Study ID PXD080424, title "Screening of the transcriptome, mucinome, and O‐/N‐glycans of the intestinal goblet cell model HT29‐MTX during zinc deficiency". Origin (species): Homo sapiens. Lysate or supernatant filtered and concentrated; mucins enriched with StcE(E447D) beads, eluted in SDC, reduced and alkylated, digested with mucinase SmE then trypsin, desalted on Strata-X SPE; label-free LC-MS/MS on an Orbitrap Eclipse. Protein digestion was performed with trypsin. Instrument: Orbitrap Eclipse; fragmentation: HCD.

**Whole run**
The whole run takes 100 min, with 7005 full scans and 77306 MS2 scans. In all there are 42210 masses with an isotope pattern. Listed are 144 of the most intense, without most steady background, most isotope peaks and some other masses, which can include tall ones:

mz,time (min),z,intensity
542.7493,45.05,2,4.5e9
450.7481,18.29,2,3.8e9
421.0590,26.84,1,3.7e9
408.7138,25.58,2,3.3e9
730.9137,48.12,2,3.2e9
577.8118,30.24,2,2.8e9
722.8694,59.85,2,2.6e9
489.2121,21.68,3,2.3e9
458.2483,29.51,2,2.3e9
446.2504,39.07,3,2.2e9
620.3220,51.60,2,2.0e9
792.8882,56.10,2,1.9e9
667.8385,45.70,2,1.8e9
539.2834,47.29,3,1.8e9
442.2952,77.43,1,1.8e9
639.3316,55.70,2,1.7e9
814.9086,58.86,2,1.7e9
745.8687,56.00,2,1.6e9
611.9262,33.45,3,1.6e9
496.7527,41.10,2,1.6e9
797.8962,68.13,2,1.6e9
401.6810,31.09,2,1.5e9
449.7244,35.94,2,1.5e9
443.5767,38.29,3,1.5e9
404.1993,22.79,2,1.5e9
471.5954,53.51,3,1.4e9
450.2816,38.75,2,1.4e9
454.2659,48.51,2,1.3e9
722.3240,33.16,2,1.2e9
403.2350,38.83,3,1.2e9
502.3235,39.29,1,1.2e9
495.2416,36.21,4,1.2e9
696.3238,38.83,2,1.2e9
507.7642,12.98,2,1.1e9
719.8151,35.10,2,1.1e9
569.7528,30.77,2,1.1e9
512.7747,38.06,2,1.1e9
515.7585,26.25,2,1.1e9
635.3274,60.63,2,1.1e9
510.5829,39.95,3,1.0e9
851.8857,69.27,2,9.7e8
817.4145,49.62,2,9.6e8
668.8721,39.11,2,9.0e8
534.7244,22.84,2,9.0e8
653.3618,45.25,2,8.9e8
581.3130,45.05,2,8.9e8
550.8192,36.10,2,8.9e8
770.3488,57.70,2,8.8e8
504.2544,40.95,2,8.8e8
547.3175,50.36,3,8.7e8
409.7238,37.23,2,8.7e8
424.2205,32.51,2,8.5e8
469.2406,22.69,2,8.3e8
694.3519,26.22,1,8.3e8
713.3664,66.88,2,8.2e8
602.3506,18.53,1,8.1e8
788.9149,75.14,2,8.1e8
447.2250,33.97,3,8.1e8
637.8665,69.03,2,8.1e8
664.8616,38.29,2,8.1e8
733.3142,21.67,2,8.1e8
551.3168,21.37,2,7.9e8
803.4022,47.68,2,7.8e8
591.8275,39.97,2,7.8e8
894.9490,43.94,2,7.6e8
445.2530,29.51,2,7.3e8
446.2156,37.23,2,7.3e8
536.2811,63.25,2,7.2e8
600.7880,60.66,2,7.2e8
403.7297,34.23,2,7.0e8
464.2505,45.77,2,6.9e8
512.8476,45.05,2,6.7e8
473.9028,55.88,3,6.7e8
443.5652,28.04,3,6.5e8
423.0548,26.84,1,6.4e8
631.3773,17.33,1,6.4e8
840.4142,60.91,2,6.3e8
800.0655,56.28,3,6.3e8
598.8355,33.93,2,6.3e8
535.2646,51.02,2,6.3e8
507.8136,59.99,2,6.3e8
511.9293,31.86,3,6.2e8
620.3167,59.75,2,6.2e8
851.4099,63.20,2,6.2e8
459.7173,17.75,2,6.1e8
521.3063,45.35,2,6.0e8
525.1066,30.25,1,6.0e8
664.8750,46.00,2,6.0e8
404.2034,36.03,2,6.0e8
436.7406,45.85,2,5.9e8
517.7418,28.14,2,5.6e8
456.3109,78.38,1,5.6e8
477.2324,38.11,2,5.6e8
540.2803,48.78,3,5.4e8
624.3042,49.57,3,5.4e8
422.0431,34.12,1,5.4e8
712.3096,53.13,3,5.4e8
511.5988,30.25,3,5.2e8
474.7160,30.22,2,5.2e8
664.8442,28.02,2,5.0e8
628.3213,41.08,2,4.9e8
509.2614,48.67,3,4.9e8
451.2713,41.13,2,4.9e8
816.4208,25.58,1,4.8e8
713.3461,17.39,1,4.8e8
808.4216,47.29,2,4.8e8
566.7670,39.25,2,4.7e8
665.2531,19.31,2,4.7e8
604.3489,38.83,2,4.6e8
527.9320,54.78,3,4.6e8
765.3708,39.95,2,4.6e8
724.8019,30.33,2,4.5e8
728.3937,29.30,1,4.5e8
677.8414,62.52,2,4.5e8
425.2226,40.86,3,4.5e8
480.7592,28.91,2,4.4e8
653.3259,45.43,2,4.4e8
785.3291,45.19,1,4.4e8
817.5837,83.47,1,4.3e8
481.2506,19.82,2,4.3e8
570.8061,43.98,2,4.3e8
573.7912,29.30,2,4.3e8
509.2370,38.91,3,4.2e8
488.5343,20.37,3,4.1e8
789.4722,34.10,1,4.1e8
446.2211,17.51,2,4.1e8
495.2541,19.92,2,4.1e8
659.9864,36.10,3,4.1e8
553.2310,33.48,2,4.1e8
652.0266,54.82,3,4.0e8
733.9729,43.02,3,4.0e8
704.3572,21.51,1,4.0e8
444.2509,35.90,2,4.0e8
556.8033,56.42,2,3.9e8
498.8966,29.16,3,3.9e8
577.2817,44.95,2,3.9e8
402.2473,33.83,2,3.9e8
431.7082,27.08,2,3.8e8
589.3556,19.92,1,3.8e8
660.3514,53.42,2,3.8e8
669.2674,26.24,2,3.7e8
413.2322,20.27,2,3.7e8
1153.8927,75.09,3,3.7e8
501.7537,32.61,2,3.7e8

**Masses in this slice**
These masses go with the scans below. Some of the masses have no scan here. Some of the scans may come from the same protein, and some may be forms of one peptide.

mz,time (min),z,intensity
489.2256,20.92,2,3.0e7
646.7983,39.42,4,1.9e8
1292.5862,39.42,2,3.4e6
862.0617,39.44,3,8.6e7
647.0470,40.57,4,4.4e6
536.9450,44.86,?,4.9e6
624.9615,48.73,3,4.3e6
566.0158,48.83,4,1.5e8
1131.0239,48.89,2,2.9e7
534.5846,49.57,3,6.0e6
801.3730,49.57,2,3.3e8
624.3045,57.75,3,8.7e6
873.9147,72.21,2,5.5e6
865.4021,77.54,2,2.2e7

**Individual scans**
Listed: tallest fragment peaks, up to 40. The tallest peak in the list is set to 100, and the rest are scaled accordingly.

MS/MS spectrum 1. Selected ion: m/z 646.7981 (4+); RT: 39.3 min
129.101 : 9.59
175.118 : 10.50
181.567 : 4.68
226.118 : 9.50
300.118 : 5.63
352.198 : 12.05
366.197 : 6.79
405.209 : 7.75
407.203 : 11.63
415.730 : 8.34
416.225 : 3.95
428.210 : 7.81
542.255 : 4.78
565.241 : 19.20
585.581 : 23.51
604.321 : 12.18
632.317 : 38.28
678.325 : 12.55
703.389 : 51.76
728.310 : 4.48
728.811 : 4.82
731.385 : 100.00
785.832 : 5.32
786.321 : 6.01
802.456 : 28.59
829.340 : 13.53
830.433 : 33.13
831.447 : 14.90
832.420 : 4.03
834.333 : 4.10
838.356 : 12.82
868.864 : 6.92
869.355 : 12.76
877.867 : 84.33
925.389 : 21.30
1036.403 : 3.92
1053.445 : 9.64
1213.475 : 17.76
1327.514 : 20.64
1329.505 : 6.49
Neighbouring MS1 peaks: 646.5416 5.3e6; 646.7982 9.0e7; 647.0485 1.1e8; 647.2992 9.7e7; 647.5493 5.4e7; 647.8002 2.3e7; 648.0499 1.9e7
Peak identities: 175.118 y1; 226.118 PGA internal; 300.118 PSD internal; 366.197 b7^2; 405.209 y3; 407.203 b3; 415.730 b8^2; 542.255 PSDKN internal; 565.241 y4; 585.581 y14^3; 604.321 a6; 632.317 b6; 678.325 y5; 703.389 a7; 728.310 y11^2; 728.811 y11^2 M+1; 731.385 b7; 785.832 y12^2; 829.340 y13^2; 838.356 y6; 868.864 y14-H2O^2; 869.355 y14-NH3^2; 877.867 y14^2; 925.389 y7; 1053.445 y8; 1213.475 y9; 1327.514 y10
Proposed peptide: SYRPGAVVPSDKNC(cam)QSC(cam)LC(cam)TER, very strong, 99%
Protein: Mucin-5AC (MUC5AC, P98088)

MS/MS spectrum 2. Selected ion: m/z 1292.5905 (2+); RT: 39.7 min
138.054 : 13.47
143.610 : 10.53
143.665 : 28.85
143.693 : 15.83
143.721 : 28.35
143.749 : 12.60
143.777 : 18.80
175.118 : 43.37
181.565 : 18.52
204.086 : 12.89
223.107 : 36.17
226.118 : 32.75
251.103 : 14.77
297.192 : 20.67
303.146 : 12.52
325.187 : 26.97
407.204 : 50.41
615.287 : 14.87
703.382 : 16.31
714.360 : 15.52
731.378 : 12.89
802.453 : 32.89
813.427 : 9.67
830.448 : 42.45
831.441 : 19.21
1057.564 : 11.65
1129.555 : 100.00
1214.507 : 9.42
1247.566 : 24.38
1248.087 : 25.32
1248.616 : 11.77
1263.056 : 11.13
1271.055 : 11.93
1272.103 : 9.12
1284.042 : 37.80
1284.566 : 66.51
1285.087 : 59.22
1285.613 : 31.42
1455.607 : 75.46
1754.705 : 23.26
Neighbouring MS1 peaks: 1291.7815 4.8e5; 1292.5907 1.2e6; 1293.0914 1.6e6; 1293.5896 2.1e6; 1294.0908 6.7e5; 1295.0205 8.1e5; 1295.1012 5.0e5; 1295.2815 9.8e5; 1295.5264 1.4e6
The same neutral mass as scan 1, in a different charge state and at about the same time. Shared peaks include that scan's b3, b7 and y1.
Peak identities: 175.118 y1; 223.107 a2; 226.118 PGA internal; 251.103 b2; 325.187 PGAV internal; 407.204 b3; 615.287 b6-NH3; 703.382 a7; 714.360 b7-NH3; 731.378 b7; 802.453 a8; 813.427 b8-NH3; 830.448 b8; 1129.555 b11; 1455.607 y11; 1754.705 y14
Proposed peptide: SYRPGAVVPSDKNC(cam)QSC(cam)LC(cam)TER, strong, 90%
Protein: Mucin-5AC (MUC5AC, P98088)

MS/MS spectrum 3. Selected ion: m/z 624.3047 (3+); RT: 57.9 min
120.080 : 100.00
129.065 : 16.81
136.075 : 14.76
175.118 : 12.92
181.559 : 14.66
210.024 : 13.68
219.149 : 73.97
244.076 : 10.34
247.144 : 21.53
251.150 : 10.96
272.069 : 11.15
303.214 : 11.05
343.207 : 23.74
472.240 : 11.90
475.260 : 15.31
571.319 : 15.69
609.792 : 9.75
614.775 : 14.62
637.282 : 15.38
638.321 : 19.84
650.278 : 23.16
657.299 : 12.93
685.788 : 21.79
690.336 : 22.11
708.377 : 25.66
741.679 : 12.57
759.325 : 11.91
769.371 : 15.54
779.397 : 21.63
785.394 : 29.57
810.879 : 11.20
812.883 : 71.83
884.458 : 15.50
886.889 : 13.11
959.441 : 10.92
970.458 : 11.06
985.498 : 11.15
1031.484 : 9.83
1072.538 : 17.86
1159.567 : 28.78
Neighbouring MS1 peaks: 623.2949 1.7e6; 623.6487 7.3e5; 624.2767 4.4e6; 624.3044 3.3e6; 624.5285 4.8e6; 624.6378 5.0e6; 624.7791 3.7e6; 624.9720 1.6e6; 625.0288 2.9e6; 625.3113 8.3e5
Peak identities: 120.080 imm. F; 175.118 y1; 251.150 b2; 343.207 y3; 571.319 y5; 609.792 y11^2; 708.377 y6
Proposed peptide: LHGPTFAAC(cam)HAHVEPAR, moderate, 80%; else another sequence or form, very weak, 20%
Protein: Mucin-5AC (MUC5AC, P98088), if the peptide is right

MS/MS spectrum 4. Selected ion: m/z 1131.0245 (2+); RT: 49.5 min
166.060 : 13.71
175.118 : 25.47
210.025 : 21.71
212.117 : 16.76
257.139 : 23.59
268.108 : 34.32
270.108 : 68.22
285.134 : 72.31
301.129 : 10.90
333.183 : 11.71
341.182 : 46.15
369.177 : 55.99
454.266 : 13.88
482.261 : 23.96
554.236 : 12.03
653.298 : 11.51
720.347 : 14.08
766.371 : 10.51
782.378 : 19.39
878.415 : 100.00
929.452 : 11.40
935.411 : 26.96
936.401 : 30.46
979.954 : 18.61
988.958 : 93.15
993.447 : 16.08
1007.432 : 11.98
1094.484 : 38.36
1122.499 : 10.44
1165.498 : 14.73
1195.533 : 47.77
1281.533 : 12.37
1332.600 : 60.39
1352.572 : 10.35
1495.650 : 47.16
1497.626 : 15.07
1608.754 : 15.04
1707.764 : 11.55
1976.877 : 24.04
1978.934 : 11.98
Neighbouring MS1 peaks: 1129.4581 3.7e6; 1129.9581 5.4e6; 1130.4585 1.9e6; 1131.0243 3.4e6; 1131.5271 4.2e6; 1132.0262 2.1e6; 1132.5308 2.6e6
Peak identities: 175.118 y1; 257.139 a2; 270.108 PGD internal; 285.134 b2; 301.129 YH internal; 333.183 y3; 369.177 PGDV internal; 482.261 PGDVI internal; 554.236 b5; 653.298 b6; 720.347 y7; 878.415 y9; 929.452 b8; 979.954 y19-H2O^2; 988.958 y19^2; 993.447 y10; 1094.484 y11; 1122.499 prec-NH3^2; 1195.533 y12; 1332.600 y13; 1495.650 y14; 1608.754 y15; 1976.877 y19
Proposed peptide: FHPGDVIYHTTDGTGGC(cam)ISAR, very strong, 99%
Protein: Mucin-5AC (MUC5AC, P98088)

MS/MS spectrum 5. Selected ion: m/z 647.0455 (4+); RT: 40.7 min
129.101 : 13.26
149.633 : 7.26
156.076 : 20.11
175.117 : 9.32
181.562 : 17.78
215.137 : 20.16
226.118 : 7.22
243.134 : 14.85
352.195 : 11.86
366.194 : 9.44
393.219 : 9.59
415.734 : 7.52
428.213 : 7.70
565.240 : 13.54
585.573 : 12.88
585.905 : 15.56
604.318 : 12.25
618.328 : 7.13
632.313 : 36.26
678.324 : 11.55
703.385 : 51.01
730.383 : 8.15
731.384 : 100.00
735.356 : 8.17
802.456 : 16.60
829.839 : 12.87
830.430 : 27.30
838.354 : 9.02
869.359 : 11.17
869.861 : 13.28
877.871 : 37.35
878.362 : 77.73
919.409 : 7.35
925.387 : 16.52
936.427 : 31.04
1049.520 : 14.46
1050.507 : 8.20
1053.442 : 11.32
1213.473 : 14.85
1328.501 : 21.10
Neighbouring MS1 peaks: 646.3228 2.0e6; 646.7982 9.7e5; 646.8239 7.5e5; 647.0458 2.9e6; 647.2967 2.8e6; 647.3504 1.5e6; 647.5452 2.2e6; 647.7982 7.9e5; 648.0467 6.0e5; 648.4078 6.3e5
Against scan 1, the neutral mass is about 0.99 Da heavier. Shared peaks include scan 1's b8^2, y1, y4, y5, y6, y7, y8 and y9. Moved by the same mass, divided by the ion's charge: that scan's y10 to 1328.501, y13^2 to 829.839, y14^2 to 878.362, y14^3 to 585.905.
Peak identities: 175.117 y1; 226.118 PGA internal; 366.194 b7^2; 415.734 b8^2; 428.213 PSDK internal; 565.240 y4; 585.905 y14^3; 604.318 a6; 632.313 b6; 678.324 y5; 703.385 a7; 731.384 b7; 829.839 y13^2; 838.354 y6; 869.359 y14-H2O^2; 869.861 y14-H2O^2 M+1; 878.362 y14^2; 925.387 y7; 1053.442 y8; 1213.473 y9; 1328.501 y10
Proposed peptide: SYRPGAVVPSDKN(deam)C(cam)QSC(cam)LC(cam)TER, very strong, 98%
Protein: Mucin-5AC (MUC5AC, P98088)

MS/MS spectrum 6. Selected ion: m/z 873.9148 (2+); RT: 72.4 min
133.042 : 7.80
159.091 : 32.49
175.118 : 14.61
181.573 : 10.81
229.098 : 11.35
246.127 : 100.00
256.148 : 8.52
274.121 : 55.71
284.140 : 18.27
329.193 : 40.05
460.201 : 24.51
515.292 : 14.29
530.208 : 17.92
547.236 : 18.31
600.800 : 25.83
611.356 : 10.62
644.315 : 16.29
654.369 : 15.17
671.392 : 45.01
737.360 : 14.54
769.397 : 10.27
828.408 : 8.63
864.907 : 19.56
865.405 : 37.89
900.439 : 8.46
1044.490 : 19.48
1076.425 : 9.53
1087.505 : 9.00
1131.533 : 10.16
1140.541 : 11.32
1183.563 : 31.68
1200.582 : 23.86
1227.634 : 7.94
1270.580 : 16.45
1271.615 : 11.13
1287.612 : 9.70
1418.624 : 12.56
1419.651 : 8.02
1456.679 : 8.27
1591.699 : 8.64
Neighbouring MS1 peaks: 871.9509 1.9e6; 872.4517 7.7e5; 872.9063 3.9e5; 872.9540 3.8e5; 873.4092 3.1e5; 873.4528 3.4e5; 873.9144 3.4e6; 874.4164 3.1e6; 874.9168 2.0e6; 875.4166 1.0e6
Peak identities: 133.042 a1; 159.091 imm. W; 175.118 y1; 246.127 a2; 274.121 b2; 284.140 PW internal; 329.193 y3; 460.201 b3; 530.208 PWMD internal; 547.236 b4; 600.800 y10^2; 644.315 y11^2; 654.369 y6-NH3; 671.392 y6; 737.360 y12^2; 769.397 y7-NH3; 864.907 prec-H2O^2; 865.405 prec-NH3^2; 900.439 y8-NH3; 1076.425 b8; 1183.563 y10-NH3; 1200.582 y10; 1270.580 y11-NH3; 1287.612 y11; 1418.624 b11; 1456.679 y12-NH3
Proposed peptide: C(cam)LWSPWMDVSRPGR, strong, 90%
Protein: Mucin-5AC (MUC5AC, P98088)

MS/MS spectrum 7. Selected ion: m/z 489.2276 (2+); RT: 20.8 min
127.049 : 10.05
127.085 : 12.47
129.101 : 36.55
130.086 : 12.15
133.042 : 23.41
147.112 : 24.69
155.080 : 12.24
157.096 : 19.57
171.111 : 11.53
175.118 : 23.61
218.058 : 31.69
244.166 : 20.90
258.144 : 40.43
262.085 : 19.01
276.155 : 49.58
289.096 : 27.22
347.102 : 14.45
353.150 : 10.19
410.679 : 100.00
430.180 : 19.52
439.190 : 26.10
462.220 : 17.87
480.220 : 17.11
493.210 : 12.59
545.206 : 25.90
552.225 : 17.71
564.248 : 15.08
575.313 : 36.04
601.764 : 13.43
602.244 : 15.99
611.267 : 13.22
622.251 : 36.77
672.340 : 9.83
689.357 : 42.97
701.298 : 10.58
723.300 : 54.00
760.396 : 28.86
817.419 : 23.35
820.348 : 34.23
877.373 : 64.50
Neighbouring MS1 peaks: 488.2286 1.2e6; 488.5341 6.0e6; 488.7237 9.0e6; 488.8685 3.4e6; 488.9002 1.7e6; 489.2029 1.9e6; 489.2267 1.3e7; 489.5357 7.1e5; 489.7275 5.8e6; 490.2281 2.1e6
Peak identities: 133.042 a1; 175.118 y1; 218.058 b2; 289.096 b3; 480.220 prec-H2O^2; 575.313 y5; 672.340 y6-NH3; 689.357 y6; 760.396 y7; 817.419 y8
Proposed peptide: C(cam)GANGTIER, strong, 95%
Protein: Mucin-5AC (MUC5AC, P98088)
Looks chimeric with: VGPTC(cam)ADEK, 2+, precursor 488.72. Ions: 147.112 y1; 157.096 b2; 276.155 y2; 462.220 y4; 622.251 y5; 723.300 y6; 820.348 y7; 877.373 y8

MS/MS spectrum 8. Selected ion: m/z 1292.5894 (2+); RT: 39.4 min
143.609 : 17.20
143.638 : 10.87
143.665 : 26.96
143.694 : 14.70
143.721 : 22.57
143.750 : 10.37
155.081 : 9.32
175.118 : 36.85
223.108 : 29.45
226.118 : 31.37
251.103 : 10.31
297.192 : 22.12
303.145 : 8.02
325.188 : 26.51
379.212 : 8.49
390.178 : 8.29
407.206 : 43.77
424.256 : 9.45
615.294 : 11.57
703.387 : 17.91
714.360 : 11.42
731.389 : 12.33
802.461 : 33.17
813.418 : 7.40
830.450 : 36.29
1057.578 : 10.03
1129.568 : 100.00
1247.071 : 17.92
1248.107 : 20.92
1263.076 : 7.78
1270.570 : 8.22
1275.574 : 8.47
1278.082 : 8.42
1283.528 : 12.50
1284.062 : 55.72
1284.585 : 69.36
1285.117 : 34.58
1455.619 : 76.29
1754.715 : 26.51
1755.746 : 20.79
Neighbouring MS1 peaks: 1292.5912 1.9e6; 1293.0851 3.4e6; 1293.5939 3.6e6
Same neutral mass as scan 1, at another charge and at about the same time. Shared peaks include that scan's b3, b7 and y1.
Peak identities: 155.081 PG internal; 175.118 y1; 223.108 a2; 226.118 PGA internal; 251.103 b2; 325.188 PGAV internal; 379.212 a3; 390.178 b3-NH3; 407.206 b3; 424.256 PGAVV internal; 615.294 b6-NH3; 703.387 a7; 714.360 b7-NH3; 731.389 b7; 802.461 a8; 813.418 b8-NH3; 830.450 b8; 1129.568 b11; 1284.062 prec-NH3^2; 1455.619 y11; 1754.715 y14
Proposed peptide: SYRPGAVVPSDKNC(cam)QSC(cam)LC(cam)TER, strong, 90%
Protein: Mucin-5AC (MUC5AC, P98088)

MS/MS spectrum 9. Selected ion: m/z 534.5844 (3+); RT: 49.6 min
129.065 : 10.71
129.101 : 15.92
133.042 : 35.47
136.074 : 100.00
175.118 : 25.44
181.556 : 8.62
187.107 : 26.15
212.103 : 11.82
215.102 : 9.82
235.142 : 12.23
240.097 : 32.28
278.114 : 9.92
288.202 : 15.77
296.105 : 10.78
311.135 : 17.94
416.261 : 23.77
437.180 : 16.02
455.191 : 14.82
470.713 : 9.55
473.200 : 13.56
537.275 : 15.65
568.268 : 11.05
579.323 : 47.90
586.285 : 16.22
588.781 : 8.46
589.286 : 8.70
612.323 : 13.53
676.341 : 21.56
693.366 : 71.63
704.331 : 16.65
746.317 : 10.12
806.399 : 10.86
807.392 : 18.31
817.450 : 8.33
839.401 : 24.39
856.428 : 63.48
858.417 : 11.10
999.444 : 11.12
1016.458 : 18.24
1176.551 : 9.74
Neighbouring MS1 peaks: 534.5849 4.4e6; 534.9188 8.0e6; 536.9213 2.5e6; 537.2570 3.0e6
Peak identities: 133.042 imm. C(cam); 136.074 imm. Y; 175.118 y1; 240.097 b2-H2O; 278.114 YN internal; 288.202 y2; 311.135 b3-H2O; 416.261 y3; 455.191 b5-H2O; 473.200 b5; 568.268 b6-H2O; 579.323 y4; 586.285 b6; 676.341 y5-NH3; 693.366 y5; 746.317 b7; 839.401 y6-NH3; 856.428 y6; 1016.458 y7
Proposed peptide: EQASGLC(cam)YNYQIR, very strong, 99%
Protein: Mucin-5AC (MUC5AC, P98088)

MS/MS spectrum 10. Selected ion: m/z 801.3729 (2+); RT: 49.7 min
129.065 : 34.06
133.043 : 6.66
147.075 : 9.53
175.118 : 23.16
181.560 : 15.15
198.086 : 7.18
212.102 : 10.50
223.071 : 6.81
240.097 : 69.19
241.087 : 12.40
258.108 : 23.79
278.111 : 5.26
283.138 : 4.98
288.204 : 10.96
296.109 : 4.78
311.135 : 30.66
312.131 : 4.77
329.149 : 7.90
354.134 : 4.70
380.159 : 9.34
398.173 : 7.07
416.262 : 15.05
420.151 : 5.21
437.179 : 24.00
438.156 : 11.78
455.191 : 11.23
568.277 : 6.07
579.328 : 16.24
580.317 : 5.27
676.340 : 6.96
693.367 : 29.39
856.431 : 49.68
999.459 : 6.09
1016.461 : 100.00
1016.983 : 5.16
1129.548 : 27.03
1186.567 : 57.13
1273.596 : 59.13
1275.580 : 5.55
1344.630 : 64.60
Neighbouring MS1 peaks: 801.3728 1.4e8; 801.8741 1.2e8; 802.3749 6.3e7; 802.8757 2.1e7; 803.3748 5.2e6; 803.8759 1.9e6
Same neutral mass as scan 9, at another charge and at about the same time. Recurring here: that scan's y1, y2, y3, y4, y5, y6 and y7.
Peak identities: 133.043 imm. C(cam); 175.118 y1; 240.097 b2-H2O; 258.108 b2; 288.204 y2; 311.135 b3-H2O; 329.149 b3; 398.173 b4-H2O; 416.262 y3; 455.191 b5-H2O; 568.277 b6-H2O; 579.328 y4; 676.340 y5-NH3; 693.367 y5; 856.431 y6; 1016.461 y7; 1129.548 y8; 1186.567 y9; 1273.596 y10; 1344.630 y11
Proposed peptide: EQASGLC(cam)YNYQIR, very strong, 99%
Protein: Mucin-5AC (MUC5AC, P98088)

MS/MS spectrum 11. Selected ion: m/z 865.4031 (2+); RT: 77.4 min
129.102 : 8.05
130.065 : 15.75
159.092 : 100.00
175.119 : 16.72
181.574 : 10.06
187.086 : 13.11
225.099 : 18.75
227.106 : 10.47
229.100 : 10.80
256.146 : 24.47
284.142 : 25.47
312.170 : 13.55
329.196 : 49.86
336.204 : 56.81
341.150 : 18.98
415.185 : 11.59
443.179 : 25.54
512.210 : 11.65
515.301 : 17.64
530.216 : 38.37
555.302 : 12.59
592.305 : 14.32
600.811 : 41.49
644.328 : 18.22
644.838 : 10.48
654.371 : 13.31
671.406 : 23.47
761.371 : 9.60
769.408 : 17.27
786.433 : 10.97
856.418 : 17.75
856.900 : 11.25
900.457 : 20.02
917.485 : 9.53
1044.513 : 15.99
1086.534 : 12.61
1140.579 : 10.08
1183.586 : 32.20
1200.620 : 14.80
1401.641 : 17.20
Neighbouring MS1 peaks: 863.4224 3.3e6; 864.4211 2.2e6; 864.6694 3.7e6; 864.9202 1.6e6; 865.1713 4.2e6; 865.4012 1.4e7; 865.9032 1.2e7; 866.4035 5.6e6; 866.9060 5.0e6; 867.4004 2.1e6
Peak identities: 159.092 imm. W; 175.119 y1; 284.142 PW internal; 312.170 y3-NH3; 329.196 y3; 415.185 a3; 443.179 b3; 512.210 b4-H2O; 530.216 b4; 555.302 y5-NH3; 600.811 y10^2; 644.328 y11^2; 654.371 y6-NH3; 671.406 y6; 769.408 y7-NH3; 786.433 y7; 856.418 prec-H2O^2; 856.900 prec-NH3^2; 900.457 y8-NH3; 917.485 y8; 1086.534 y9-NH3; 1183.586 y10-NH3; 1200.620 y10; 1401.641 b11
Proposed peptide: C(pyrocam)LWSPWMDVSRPGR, weak, 40%; else another sequence or form, weak, 60%
Protein: Mucin-5AC (MUC5AC, P98088), if the peptide is right

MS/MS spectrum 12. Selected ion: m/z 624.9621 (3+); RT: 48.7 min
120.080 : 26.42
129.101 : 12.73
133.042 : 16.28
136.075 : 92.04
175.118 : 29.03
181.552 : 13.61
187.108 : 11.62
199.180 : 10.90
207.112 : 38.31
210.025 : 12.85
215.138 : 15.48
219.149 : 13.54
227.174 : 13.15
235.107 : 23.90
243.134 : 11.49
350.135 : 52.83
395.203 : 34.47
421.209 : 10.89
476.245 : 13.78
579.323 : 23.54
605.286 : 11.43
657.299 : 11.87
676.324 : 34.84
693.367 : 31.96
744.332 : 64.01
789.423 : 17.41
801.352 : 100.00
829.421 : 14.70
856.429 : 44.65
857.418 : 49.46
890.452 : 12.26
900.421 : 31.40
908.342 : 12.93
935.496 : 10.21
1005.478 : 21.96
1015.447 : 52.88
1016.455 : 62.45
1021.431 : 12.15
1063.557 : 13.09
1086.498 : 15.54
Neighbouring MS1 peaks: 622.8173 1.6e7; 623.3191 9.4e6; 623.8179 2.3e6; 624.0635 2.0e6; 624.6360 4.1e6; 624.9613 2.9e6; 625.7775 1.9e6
Compared with scan 9, this peptide measures about 271.13 Da heavier. Recurring here: that scan's y1, y4, y5, y6 and y7. Moved by the same mass: that scan's b5 to 744.332 (b7 here), b6 to 857.418 (b8 here).
Peak identities: 133.042 imm. C(cam); 136.075 imm. Y; 175.118 y1; 579.323 y4; 693.367 y5; 744.332 b7; 856.429 y6; 857.418 b8; 1016.455 y7
Proposed peptide: N(deam)REQASGLC(cam)YNYQIR, moderate, 75%; else NREQ(deam)ASGLC(cam)YNYQIR, very weak, 10%; else another sequence or form, very weak, 15%
Protein: Mucin-5AC (MUC5AC, P98088)

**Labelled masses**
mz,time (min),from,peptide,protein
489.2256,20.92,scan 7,C(cam)GANGTIER,MUC5AC
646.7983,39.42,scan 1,SYRPGAVVPSDKNC(cam)QSC(cam)LC(cam)TER,MUC5AC
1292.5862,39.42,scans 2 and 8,SYRPGAVVPSDKNC(cam)QSC(cam)LC(cam)TER,MUC5AC
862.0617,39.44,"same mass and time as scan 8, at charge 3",SYRPGAVVPSDKNC(cam)QSC(cam)LC(cam)TER,MUC5AC
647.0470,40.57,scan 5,SYRPGAVVPSDKN(deam)C(cam)QSC(cam)LC(cam)TER,MUC5AC
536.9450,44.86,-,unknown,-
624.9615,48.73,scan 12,N(deam)REQASGLC(cam)YNYQIR (site uncertain),MUC5AC
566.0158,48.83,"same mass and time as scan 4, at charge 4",FHPGDVIYHTTDGTGGC(cam)ISAR,MUC5AC
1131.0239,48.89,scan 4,FHPGDVIYHTTDGTGGC(cam)ISAR,MUC5AC
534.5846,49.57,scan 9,EQASGLC(cam)YNYQIR,MUC5AC
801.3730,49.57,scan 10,EQASGLC(cam)YNYQIR,MUC5AC
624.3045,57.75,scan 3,LHGPTFAAC(cam)HAHVEPAR (uncertain),"MUC5AC, if the peptide is right"
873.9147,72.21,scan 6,C(cam)LWSPWMDVSRPGR,MUC5AC
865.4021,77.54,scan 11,C(pyrocam)LWSPWMDVSRPGR (only a guess),"MUC5AC, if the peptide is right"

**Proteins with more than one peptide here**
- Scans 1, 2, 4, 5, 6, 7, 8, 9, 10 and 12: 6 peptides of Mucin-5AC (MUC5AC, P98088). These scans cover residues 1243-1264, 1284-1313, 1387-1400 and 1458-1472 of its 5654 residues. Scans 3 and 11 may belong here too.